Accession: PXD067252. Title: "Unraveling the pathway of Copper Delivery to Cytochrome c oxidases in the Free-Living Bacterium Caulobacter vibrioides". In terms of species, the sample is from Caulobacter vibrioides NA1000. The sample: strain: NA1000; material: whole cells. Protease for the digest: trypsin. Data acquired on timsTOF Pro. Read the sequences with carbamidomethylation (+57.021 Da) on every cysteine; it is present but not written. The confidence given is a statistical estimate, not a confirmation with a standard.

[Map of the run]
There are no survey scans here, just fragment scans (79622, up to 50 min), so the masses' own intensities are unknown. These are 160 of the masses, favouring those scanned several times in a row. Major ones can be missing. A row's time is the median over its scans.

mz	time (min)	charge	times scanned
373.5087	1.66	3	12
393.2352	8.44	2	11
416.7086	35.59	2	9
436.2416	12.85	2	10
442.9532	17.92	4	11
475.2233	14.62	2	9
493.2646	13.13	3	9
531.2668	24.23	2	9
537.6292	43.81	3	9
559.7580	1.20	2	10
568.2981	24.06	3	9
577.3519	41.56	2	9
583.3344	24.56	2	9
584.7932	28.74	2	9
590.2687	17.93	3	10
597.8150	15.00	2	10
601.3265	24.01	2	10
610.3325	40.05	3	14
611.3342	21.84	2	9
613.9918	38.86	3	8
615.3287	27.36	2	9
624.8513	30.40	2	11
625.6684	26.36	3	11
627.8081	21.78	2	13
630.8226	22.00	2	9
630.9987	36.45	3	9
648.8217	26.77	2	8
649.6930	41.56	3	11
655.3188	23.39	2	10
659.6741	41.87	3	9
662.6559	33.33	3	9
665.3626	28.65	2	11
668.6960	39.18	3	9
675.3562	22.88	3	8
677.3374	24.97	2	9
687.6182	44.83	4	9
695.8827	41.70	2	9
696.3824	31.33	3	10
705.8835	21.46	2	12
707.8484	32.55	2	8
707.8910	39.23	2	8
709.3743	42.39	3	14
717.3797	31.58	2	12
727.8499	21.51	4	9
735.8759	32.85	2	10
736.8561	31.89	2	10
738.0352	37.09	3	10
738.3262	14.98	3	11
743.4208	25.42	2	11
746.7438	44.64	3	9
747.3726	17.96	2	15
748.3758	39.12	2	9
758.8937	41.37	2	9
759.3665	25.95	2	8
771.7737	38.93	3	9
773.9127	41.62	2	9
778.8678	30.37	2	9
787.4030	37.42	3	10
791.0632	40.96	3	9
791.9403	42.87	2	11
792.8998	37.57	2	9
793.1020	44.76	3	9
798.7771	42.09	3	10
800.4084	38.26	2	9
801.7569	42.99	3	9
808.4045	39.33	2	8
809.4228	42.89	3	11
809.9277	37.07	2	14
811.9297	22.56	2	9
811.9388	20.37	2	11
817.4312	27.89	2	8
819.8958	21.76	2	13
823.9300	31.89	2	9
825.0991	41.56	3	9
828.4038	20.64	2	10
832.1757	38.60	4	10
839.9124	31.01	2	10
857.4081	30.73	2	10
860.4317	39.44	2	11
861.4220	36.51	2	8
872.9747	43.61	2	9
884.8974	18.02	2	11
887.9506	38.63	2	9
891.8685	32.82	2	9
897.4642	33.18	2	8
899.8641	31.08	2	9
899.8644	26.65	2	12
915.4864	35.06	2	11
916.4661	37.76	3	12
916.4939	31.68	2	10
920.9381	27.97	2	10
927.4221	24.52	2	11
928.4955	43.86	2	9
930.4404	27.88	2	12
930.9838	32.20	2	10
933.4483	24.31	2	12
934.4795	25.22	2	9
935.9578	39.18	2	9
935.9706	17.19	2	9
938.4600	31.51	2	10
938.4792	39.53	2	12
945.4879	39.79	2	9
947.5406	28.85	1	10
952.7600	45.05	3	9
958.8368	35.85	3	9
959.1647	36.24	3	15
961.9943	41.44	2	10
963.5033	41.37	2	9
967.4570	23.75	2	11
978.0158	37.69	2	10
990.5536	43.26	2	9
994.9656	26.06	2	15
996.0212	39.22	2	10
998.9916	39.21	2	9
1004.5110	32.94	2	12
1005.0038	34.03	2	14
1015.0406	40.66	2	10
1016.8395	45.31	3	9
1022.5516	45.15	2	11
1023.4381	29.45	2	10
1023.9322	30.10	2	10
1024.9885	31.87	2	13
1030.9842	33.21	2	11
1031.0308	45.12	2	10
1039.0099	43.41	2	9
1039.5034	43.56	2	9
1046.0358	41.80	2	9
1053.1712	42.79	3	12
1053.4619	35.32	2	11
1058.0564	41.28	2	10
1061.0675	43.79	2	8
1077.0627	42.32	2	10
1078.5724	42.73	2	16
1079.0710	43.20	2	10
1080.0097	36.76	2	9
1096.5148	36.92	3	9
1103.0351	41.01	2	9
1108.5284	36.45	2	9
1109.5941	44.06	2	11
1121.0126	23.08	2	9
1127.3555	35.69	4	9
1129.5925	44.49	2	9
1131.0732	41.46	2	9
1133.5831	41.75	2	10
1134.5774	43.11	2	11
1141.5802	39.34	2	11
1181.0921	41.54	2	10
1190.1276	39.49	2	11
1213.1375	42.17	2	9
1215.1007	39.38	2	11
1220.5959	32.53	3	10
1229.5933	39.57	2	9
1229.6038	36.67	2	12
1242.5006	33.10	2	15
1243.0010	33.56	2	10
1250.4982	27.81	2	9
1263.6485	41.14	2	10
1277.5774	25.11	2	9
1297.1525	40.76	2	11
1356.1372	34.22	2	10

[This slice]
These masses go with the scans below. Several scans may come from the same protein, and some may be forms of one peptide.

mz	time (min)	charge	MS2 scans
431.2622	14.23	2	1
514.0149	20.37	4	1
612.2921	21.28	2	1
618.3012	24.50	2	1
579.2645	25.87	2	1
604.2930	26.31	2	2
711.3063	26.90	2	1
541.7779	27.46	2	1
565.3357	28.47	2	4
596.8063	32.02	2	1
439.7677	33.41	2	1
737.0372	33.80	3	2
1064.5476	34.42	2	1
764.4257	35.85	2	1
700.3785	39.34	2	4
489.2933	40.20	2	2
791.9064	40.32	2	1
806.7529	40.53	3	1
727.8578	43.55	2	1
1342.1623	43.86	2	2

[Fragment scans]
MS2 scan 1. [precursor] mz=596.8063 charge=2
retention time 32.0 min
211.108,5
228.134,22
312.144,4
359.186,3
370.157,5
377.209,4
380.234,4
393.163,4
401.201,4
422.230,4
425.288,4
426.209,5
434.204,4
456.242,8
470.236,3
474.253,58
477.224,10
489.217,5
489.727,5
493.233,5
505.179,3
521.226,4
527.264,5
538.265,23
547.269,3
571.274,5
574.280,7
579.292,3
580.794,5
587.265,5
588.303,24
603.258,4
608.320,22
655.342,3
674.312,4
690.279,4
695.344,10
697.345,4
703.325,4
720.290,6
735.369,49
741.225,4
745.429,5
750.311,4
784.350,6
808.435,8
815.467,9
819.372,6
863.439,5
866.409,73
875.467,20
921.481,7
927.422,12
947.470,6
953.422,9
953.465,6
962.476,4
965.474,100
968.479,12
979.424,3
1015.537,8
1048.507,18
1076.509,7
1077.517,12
Ion assignments:
y3 +TEK	377.209
y4 +P	474.253
y5 +N	588.303
y6 +F	735.369
y7 +M	866.409
y8 +V	965.474
y9++ +Q	547.269
b2 +VQ	228.134
y3-H2O	359.186
y4-H2O	456.242
y5-NH3	571.274
y8-H2O	947.470
y9-NH3	1076.509
y9-H2O++	538.265
b2-NH3	211.108
Candidate: VQVMFNPTEK 0.99
Source protein: TonB-dependent receptor (CCNA_03263, A0A0H3CCQ2)

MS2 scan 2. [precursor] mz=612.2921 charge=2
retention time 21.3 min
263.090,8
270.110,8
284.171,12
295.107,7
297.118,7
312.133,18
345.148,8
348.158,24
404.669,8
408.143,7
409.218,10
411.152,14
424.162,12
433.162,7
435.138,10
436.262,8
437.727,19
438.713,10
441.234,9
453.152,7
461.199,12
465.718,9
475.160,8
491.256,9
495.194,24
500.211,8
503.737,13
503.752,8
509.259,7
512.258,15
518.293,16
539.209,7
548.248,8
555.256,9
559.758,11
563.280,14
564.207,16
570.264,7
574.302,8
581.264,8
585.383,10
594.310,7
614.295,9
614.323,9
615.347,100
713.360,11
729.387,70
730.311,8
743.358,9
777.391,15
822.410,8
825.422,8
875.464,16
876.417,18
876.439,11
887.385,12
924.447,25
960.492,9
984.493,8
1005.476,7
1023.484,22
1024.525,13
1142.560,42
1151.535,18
Ion assignments:
y5	518.293
y6 +P	615.347
y7 +N	729.387
y8 +M[Oxidation]	876.417
y8++	438.713
y9 +F	1023.484
y9++	512.258
b3 +AEF	348.158
b4 +M[Oxidation]	495.194
y9-H2O	1005.476
y9-NH3++	503.737
Candidate: AEFM[Oxidation]NPGQSVK 0.99
Source protein: Cysteine synthase (CCNA_01493, A0A0H3C9I7)

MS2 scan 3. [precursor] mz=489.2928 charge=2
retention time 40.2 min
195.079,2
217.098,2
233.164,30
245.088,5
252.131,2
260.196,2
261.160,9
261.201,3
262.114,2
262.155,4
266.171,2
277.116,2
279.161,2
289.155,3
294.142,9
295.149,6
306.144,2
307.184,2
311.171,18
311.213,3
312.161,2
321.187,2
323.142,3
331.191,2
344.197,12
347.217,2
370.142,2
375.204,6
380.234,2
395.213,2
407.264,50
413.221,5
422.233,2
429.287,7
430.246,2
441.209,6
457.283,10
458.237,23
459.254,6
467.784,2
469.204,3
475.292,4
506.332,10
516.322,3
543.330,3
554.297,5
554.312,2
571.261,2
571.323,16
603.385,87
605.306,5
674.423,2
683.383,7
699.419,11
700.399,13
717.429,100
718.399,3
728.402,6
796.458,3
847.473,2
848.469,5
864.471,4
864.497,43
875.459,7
Ion assignments:
y2 +LK	260.196
y3 +F	407.264
y4 +V	506.332
y5 +P	603.385
y6 +N	717.429
y7 +F	864.497
b2 +LF	261.160
b3 +N	375.204
b5 +PV	571.323
b6 +F	718.399
y6-NH3	700.399
y7-NH3	847.473
b5-NH3	554.297
a2	233.164
a5	543.330
internal-NPV	311.171
internal-PVF	344.197
internal-PVFL	457.283
internal-FNPV	458.237
Candidate: LFNPVFLK 0.99
Source protein: Cysteine synthase (CCNA_01493, A0A0H3C9I7)

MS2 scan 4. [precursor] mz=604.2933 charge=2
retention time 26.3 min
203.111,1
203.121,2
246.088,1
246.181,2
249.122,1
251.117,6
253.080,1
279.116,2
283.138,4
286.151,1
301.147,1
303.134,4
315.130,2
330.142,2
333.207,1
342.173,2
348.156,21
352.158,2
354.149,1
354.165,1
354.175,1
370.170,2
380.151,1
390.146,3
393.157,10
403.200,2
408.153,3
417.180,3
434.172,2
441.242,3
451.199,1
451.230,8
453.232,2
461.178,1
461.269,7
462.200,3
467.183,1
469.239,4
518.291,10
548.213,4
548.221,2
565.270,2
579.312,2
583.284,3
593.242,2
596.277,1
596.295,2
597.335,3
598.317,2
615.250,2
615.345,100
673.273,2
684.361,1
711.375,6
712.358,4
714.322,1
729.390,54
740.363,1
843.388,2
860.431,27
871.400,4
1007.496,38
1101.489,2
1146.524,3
Relative to scan 2, this peptide measures about 16.00 Da lighter. Shared peaks include that scan's b3, y5, y6 and y7. Moved by the same mass: scan 2's y8 to 860.431, y9 to 1007.496.
Ion assignments:
y2 +VK	246.181
y4 +QS	461.269
y5 +G	518.291
y6 +P	615.345
y7 +N	729.390
y8 +M	860.431
y9 +F	1007.496
b3 +AEF	348.156
b5 +MN	593.242
y6-H2O	597.335
y6-NH3	598.317
y7-H2O	711.375
y7-NH3	712.358
b3-H2O	330.142
b6-NH3	673.273
internal-MN	246.088
internal-FM	279.116
internal-PGQ	283.138
internal-PGQS	370.170
internal-FMN	393.157
internal-PGQSV	469.239
Candidate: AEFMNPGQSVK 0.99
Source protein: Cysteine synthase (CCNA_01493, A0A0H3C9I7)

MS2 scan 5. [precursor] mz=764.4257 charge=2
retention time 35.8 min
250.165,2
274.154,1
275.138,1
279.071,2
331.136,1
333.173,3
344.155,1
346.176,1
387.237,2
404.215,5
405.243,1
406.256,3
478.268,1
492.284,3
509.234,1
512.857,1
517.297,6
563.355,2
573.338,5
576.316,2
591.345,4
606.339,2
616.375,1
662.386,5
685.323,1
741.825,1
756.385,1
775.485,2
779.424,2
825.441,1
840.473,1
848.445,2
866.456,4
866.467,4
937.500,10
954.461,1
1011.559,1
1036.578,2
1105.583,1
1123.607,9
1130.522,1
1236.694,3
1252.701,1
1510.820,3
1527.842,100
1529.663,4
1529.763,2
Ion assignments:
y3 +GEK	333.173
y4 +A	404.215
y5 +L	517.297
y6 +V	616.375
y7 +Y	779.424
y8 +S	866.467
y9 +A	937.500
y10 +V	1036.578
y11 +S	1123.607
y12 +I	1236.694
b3 +KYI	405.243
b4 +S	492.284
b5 +V	591.345
b6 +A	662.386
b9 +SYV	1011.559
b12 +LAG	1252.701
y8-H2O	848.445
y11-H2O	1105.583
b2-H2O	274.154
b2-NH3	275.138
b3-H2O	387.237
b5-H2O	573.338
a5	563.355
p	1527.842
Candidate: KYISVASYVLAGEK 0.99
Source protein: PTS system, IIA component (CCNA_00240, A0A0H3C6B5)

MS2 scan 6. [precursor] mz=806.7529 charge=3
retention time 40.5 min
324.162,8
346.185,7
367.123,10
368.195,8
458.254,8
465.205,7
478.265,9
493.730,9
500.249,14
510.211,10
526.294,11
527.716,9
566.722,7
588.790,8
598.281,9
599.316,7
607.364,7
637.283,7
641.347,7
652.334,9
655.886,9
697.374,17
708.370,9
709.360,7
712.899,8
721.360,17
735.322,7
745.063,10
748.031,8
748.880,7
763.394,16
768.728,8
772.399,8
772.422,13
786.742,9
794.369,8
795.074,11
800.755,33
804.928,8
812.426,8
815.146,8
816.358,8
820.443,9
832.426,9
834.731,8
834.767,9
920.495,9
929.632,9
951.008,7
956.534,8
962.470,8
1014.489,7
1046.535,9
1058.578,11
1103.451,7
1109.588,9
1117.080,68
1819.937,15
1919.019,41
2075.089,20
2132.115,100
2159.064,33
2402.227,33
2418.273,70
Ion assignments:
y16	1819.937
y17 +V	1919.019
y19 +GV	2075.089
y20 +G	2132.115
y21++ +T	1117.080
y21+++	745.063
b6	500.249
b7 +V	599.316
b9 +NV	812.426
y11-H2O++	652.334
y17-H2O++	951.008
p-H2O+++	800.755
Candidate: NATGGVVNVITAKPTDMFEANLR 0.90
Source protein: TonB-dependent receptor (CCNA_03263, A0A0H3CCQ2)

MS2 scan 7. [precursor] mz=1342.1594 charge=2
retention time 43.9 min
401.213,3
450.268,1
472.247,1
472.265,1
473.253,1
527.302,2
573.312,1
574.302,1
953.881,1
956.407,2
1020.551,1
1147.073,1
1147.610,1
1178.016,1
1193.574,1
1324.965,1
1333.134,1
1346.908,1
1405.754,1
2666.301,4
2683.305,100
Ion assignments:
y3 +EPR	401.213
y4 +A	472.247
y10	1147.610
p-H2O++	1333.134
p	2683.305
Candidate: TPIVDAYTTDDSSGLFTNVITAEPR 0.60
Source protein: TonB-dependent receptor (CCNA_03263, A0A0H3CCQ2), if the peptide is right

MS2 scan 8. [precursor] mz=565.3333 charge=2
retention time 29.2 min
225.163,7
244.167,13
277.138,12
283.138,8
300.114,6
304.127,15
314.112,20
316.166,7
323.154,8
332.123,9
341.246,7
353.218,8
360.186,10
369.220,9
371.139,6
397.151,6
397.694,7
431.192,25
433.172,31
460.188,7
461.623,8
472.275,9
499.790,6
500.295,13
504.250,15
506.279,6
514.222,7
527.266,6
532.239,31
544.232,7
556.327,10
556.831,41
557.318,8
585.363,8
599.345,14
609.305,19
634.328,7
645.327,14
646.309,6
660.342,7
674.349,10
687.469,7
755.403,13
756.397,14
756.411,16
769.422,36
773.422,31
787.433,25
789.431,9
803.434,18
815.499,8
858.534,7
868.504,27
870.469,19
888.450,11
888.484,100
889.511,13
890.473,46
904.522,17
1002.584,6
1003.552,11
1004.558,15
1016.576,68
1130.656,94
Ion assignments: no ion series assigned
Candidate: no peptide assigned

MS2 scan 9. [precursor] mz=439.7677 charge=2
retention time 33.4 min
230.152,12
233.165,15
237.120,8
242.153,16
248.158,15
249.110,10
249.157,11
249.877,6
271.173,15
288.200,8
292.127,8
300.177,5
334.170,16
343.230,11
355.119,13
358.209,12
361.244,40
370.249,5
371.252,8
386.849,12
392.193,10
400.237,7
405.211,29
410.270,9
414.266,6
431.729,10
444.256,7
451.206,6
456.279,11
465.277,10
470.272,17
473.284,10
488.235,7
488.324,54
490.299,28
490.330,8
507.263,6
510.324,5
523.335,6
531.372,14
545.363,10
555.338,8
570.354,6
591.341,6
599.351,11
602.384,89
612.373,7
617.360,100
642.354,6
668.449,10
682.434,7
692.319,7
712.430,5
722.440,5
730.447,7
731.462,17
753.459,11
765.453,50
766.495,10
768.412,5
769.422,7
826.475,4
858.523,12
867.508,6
Ion assignments:
y2 +TK	248.158
y3 +I	361.244
y5 +IA	545.363
y6 +G	602.384
y7 +Y	765.453
b3 +LYG	334.170
y2-H2O	230.152
y3-H2O	343.230
y4-H2O	414.266
a2	249.157
internal-YGIA	405.211
Candidate: LYGIAITK 0.90
Source protein: TonB-dependent receptor (CCNA_03263, A0A0H3CCQ2)

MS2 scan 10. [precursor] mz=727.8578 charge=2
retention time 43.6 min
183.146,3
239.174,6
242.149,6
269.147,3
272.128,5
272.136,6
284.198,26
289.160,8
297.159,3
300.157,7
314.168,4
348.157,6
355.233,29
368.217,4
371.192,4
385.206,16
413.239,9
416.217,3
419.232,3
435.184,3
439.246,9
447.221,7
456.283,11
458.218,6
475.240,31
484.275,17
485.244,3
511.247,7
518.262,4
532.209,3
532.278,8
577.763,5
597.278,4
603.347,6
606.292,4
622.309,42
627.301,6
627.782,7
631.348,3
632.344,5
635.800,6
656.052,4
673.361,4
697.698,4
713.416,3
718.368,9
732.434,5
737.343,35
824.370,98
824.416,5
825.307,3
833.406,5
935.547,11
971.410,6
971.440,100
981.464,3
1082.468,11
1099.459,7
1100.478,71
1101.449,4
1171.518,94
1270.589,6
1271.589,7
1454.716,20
Ion assignments:
y2 +NR	289.160
y3 +W	475.240
y4 +F	622.309
y5 +D	737.343
y6 +S	824.370
y7 +F	971.440
y8 +E	1100.478
y9 +A	1171.518
y10 +V	1270.589
y10++	635.800
b3 +LAV	284.198
b4 +A	355.233
b5 +E	484.275
b6 +F	631.348
b7 +S	718.368
b8 +D	833.406
y2-NH3	272.136
y3-NH3	458.218
y8-H2O	1082.468
a5	456.283
a6	603.347
p	1454.716
internal-AVA	242.149
internal-VAE	300.157
internal-AEF	348.157
internal-AVAE	371.192
internal-VAEF	447.221
y10 M+1	1271.589
Candidate: LAVAEFSDFWNR 0.99
Source protein: Stalk cross-band protein StpD (stpD, A0A0H3C9Z9)

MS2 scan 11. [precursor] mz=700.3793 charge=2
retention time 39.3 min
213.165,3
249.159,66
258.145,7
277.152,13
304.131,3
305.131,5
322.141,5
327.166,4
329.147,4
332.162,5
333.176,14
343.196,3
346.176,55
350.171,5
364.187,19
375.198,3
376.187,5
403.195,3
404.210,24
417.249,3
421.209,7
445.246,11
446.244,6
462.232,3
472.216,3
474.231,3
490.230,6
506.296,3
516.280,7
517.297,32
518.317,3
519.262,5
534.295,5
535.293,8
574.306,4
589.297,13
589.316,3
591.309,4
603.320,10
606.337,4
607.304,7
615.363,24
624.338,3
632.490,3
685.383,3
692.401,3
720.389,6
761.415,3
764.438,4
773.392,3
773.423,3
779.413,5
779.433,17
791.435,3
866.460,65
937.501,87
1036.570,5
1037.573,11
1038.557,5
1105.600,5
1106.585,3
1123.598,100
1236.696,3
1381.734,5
Relative to scan 5, this peptide measures about 128.09 Da lighter. The peaks in common include that scan's y4, y5, y7, y8, y9, y10, y11 and y12. Moved by the same mass: scan 5's b3 to 277.152 (b2 here), b4 to 364.187 (b3 here), b6 to 534.295 (b5 here).
Ion assignments:
y3 +GEK	333.176
y4 +A	404.210
y5 +L	517.297
y7 +YV	779.433
y8 +S	866.460
y9 +A	937.501
y10 +V	1036.570
y11 +S	1123.598
y12 +I	1236.696
b2 +YI	277.152
b3 +S	364.187
b5 +VA	534.295
y2-H2O	258.145
y7-H2O	761.415
y11-H2O	1105.600
b3-H2O	346.176
b4-H2O	445.246
b5-H2O	516.280
b6-H2O	603.320
b11-H2O	1106.585
a2	249.159
a5	506.296
internal-ASY-H2O	304.131
internal-ASY	322.141
internal-SYV-H2O	332.162
internal-SYV	350.171
internal-VASY	421.209
Candidate: YISVASYVLAGEK 0.99
Source protein: PTS system, IIA component (CCNA_00240, A0A0H3C6B5)

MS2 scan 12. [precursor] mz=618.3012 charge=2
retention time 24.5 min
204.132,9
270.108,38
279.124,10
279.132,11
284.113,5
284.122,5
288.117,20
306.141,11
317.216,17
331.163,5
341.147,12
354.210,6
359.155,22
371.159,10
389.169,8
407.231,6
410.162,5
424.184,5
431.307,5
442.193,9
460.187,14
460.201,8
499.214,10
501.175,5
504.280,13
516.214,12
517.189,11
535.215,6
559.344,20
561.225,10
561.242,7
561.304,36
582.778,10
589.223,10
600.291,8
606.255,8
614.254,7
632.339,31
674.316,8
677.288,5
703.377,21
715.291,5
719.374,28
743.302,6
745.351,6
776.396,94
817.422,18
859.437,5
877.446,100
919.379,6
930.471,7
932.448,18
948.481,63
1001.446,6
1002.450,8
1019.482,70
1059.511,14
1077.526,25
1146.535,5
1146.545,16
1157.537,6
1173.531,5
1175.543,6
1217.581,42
Ion assignments:
y2 +GK	204.132
y3 +L	317.216
y5 +EI	559.344
y6 +C	719.374
y7 +G	776.396
y8 +T	877.446
y9 +A	948.481
y10 +E	1077.526
y11++ +S	582.778
b3 +ASE	288.117
b4 +A	359.155
b5 +T	460.201
b9	919.379
y8-H2O	859.437
y9-H2O	930.471
y10-H2O	1059.511
y11-H2O	1146.545
b3-H2O	270.108
b4-H2O	341.147
b5-H2O	442.193
b6-H2O	499.214
a4	331.163
internal-GCEI	460.187
Candidate: ASEATGCEILGK 0.99
Source protein: Cysteine synthase (CCNA_01493, A0A0H3C9I7)

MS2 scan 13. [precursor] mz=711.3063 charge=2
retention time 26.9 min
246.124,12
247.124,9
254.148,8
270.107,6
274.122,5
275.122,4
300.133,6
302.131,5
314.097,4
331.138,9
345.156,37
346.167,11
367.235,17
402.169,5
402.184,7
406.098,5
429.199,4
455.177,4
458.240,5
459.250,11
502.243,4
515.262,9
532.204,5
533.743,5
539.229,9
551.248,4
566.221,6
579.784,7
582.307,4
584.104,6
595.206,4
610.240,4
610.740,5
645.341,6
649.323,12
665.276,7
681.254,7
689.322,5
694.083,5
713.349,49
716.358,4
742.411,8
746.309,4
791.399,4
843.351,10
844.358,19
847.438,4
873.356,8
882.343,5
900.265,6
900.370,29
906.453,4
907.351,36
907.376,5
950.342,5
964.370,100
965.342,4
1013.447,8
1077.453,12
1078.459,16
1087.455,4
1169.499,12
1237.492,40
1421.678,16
Ion assignments:
y4	566.221
y5 +D	681.254
y7 +PE	907.351
y8 +G	964.370
y9 +I	1077.453
y9++	539.229
y10 +C	1237.492
b3 +AIC	345.156
b4 +I	458.240
b5 +G	515.262
y7-CH4SO	843.351
y8-CH4SO	900.370
y9-CH4SO	1013.447
y10-H2O++	610.240
y10-NH3++	610.740
y9 M+1	1078.459
Candidate: AICIGPEDDM[Oxidation]ER 0.99
Source protein: PTS system, IIA component (CCNA_00240, A0A0H3C6B5)

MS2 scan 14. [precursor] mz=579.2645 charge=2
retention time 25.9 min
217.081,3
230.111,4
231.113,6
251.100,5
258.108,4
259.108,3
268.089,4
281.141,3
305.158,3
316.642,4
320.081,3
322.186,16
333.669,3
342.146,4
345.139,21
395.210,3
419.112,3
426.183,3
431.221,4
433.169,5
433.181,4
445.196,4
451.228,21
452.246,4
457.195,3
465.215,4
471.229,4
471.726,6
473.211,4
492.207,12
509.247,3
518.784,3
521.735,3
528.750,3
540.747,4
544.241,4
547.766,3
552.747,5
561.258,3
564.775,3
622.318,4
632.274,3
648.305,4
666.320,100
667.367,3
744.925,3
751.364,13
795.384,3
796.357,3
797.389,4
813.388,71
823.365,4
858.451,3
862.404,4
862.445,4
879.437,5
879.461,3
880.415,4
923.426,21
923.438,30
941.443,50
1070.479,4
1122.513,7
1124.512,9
Ion assignments:
y2 +FR	322.186
y3 +E	451.228
y5 +SQ	666.320
y6 +F	813.388
y7 +Q	941.443
y7++	471.229
y8 +E	1070.479
b2 +SE	217.081
b3 +Q	345.139
b4 +F	492.207
y2-NH3	305.158
y4-H2O++	281.141
y5-H2O	648.305
y6-H2O	795.384
y6-NH3	796.357
y7-H2O	923.438
internal-EQ-CO	230.111
internal-EQ	258.108
Candidate: SEQFSQEFR 0.99
Source protein: TonB-dependent receptor (CCNA_03263, A0A0H3CCQ2)

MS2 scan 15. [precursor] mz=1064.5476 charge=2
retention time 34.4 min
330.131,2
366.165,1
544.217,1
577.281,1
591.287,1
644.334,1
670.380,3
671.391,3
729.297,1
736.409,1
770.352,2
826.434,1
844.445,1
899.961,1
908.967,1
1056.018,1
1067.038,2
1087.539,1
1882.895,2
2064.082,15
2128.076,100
Ion assignments:
y7	670.380
b18	1882.895
p-NH3++	1056.018
p	2128.076
Candidate: LAEEFVSAM[Oxidation]EHVVGPQAAVK 0.60
Source protein: PTS system, IIA component (CCNA_00240, A0A0H3C6B5), if the peptide is right

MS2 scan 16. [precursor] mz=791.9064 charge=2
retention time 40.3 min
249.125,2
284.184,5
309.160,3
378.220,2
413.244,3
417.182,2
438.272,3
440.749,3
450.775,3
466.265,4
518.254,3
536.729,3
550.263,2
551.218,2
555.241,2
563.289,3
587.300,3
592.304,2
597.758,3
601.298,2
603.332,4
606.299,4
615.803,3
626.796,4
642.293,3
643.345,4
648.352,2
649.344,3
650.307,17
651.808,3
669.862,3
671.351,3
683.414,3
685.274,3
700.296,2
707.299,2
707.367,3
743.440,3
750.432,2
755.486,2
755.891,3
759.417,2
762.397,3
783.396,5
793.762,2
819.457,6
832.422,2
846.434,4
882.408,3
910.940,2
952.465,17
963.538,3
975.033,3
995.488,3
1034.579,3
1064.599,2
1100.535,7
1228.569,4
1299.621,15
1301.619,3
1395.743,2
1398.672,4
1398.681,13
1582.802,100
Against scan 10, this peptide measures about 128.10 Da heavier. Shifted by that mass: that scan's y3 to 603.332 (y4 here), y6 to 952.465 (y7 here), y8 to 1228.569 (y9 here), y9 to 1299.621 (y10 here), y10 to 1398.681 (y11 here).
Ion assignments:
y4	603.332
y7 +SDF	952.465
y8++ +F	550.263
y9 +E	1228.569
y10 +A	1299.621
y10++	650.307
y11 +V	1398.681
b5-H2O	466.265
p-NH3++	783.396
p	1582.802
Candidate: LAVAEFSDFWNRK 0.99
Source protein: Stalk cross-band protein StpD (stpD, A0A0H3C9Z9)

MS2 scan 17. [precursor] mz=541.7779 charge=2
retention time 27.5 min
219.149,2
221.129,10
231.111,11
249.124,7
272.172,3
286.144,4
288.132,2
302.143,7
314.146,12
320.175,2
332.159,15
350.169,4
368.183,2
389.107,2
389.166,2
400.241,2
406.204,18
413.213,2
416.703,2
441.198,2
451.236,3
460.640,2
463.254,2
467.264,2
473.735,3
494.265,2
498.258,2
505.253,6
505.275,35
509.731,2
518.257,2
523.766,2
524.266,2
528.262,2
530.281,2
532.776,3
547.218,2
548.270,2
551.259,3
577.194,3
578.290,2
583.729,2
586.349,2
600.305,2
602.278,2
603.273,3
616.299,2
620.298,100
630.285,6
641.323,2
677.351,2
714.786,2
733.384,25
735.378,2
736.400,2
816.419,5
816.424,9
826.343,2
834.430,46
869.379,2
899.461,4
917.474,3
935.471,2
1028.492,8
Ion assignments:
y4	406.204
y5 +V	505.275
y6 +D	620.298
y7 +I	733.384
y8 +T	834.430
y9 +T	935.471
b2 +FT	249.124
b3 +T	350.169
b4 +I	463.254
b5 +D	578.290
b6 +V	677.351
y3-NH3	302.143
y6-NH3	603.273
y8-H2O	816.419
y9-H2O	917.474
b2-H2O	231.111
b3-H2O	332.159
a2	221.129
p-H2O++	532.776
internal-DVSS	389.166
Candidate: FTTIDVSSGR 0.99
Source protein: TonB-dependent receptor (CCNA_03263, A0A0H3CCQ2)

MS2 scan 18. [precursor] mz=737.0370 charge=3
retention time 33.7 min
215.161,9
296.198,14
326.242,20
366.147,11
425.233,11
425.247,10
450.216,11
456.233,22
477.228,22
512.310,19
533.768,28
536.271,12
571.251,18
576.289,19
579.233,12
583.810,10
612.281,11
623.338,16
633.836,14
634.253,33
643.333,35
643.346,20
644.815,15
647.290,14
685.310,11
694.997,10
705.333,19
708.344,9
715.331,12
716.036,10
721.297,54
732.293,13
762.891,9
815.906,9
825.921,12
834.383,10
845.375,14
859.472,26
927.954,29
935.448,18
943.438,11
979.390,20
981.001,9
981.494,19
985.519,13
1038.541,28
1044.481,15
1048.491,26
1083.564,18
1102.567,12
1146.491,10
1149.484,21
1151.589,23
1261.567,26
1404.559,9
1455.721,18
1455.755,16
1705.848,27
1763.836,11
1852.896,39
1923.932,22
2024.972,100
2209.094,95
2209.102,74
Ion assignments:
y4	456.233
y5 +D	571.251
y6++ +C	366.147
y8 +VL	943.438
y9 +T	1044.481
y16	1705.848
y17 +M[Oxidation]	1852.896
y18 +A	1923.932
y19 +T	2024.972
y20++ +A	1048.491
b8	715.331
b10++ +HT	477.228
b11++ +I	533.768
b13++ +VT	633.836
y15-H2O++	815.906
b9-H2O	834.383
b10-H2O	935.448
Candidate: LATAM[Oxidation]GPGHTIVTVLCDHGSR 0.99
Source protein: Cysteine synthase (CCNA_01493, A0A0H3C9I7)

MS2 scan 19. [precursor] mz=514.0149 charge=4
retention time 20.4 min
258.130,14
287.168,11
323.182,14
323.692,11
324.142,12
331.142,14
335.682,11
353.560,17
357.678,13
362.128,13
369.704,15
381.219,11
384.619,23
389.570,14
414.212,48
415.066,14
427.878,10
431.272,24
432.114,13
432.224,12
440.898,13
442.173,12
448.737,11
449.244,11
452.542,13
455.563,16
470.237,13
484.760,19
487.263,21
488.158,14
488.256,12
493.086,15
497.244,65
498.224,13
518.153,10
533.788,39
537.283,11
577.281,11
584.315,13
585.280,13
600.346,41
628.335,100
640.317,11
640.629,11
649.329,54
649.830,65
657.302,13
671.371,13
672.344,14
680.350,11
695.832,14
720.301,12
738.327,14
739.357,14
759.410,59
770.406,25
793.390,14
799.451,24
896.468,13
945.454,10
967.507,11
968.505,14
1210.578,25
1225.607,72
Ion assignments:
y4	431.272
y7 +AQE	759.410
y8 +H	896.468
y8++	448.737
y9 +A	967.507
y10++ +V	533.788
y12++ +AC	649.329
b3 +QRE	414.212
b4++ +T	258.130
b5 +L	628.335
b11+++	432.224
y6-H2O++	335.682
y12-H2O++	640.317
b4-H2O	497.244
b4-NH3	498.224
b6-H2O++	369.704
b17-NH3++	945.454
a5	600.346
internal-ACV	331.142
y12++ M+1	649.830
Candidate: QRETLQACVAHAQEAGRK 0.99
Source protein: PTS system, IIA component (CCNA_00240, A0A0H3C6B5)

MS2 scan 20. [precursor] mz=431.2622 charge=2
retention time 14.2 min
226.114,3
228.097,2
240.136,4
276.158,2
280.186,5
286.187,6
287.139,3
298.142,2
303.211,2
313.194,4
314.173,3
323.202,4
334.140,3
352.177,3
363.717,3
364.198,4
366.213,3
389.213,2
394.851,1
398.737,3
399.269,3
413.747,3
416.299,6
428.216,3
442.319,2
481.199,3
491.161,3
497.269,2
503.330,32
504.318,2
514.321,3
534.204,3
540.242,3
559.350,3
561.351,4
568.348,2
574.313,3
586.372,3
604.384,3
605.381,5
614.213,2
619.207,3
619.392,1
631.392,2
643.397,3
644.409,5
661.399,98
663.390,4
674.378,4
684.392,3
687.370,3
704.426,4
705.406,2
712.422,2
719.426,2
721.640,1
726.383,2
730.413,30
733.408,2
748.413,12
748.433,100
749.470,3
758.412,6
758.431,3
Ion assignments:
y2 +KR	303.211
y3 +L	416.299
y4 +S	503.330
y5 +T	604.384
y6 +G	661.399
y7 +S	748.433
y2-NH3	286.187
y3-NH3	399.269
y5-H2O	586.372
y6-H2O	643.397
y7-H2O	730.413
b3-H2O	240.136
b5-H2O	428.216
Candidate: LSGTSLKR 0.99
Source protein: TonB-dependent receptor (CCNA_03263, A0A0H3CCQ2)

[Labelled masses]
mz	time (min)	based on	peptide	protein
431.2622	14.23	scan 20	LSGTSLKR	TonB-dependent receptor (A0A0H3CCQ2)
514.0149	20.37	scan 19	QRETLQACVAHAQEAGRK	PTS system, IIA component (A0A0H3C6B5)
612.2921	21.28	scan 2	AEFM[Oxidation]NPGQSVK	Cysteine synthase (A0A0H3C9I7)
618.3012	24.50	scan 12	ASEATGCEILGK	Cysteine synthase (A0A0H3C9I7)
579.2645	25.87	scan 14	SEQFSQEFR	TonB-dependent receptor (A0A0H3CCQ2)
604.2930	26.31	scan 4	AEFMNPGQSVK	Cysteine synthase (A0A0H3C9I7)
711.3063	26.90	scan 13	AICIGPEDDM[Oxidation]ER	PTS system, IIA component (A0A0H3C6B5)
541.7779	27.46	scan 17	FTTIDVSSGR	TonB-dependent receptor (A0A0H3CCQ2)
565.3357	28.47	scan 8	unknown	-
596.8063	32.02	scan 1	VQVMFNPTEK	TonB-dependent receptor (A0A0H3CCQ2)
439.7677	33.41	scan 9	LYGIAITK	TonB-dependent receptor (A0A0H3CCQ2)
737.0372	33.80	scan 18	LATAM[Oxidation]GPGHTIVTVLCDHGSR	Cysteine synthase (A0A0H3C9I7)
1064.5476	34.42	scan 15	LAEEFVSAM[Oxidation]EHVVGPQAAVK (uncertain)	PTS system, IIA component (A0A0H3C6B5), if the peptide is right
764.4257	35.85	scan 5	KYISVASYVLAGEK	PTS system, IIA component (A0A0H3C6B5)
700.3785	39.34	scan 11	YISVASYVLAGEK	PTS system, IIA component (A0A0H3C6B5)
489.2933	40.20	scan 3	LFNPVFLK	Cysteine synthase (A0A0H3C9I7)
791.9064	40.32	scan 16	LAVAEFSDFWNRK	stpD
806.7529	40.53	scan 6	NATGGVVNVITAKPTDMFEANLR	TonB-dependent receptor (A0A0H3CCQ2)
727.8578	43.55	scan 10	LAVAEFSDFWNR	stpD
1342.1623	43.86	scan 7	TPIVDAYTTDDSSGLFTNVITAEPR (uncertain)	TonB-dependent receptor (A0A0H3CCQ2), if the peptide is right

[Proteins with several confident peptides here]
- Scans 1, 6, 9, 14, 17 and 20: 6 peptides of TonB-dependent receptor (CCNA_03263, A0A0H3CCQ2). These scans cover residues 153-175, 203-210, 233-242, 416-434 and 928-935 of its 937 residues. Scan 7 may belong here too.
- Scans 2, 3, 4, 12 and 18: 4 peptides of Cysteine synthase (CCNA_01493, A0A0H3C9I7). These scans cover residues 22-44, 290-310 and 315-322 of its 332 residues.
- Scans 5, 11, 13 and 19: 4 peptides of PTS system, IIA component (CCNA_00240, A0A0H3C6B5). These scans cover residues 32-43 and 105-135 of its 135 residues. Scan 15 may belong here too.
- Scans 10 and 16: 2 peptides of Stalk cross-band protein StpD (stpD, A0A0H3C9Z9). These scans cover residues 219-231 of its 261 residues.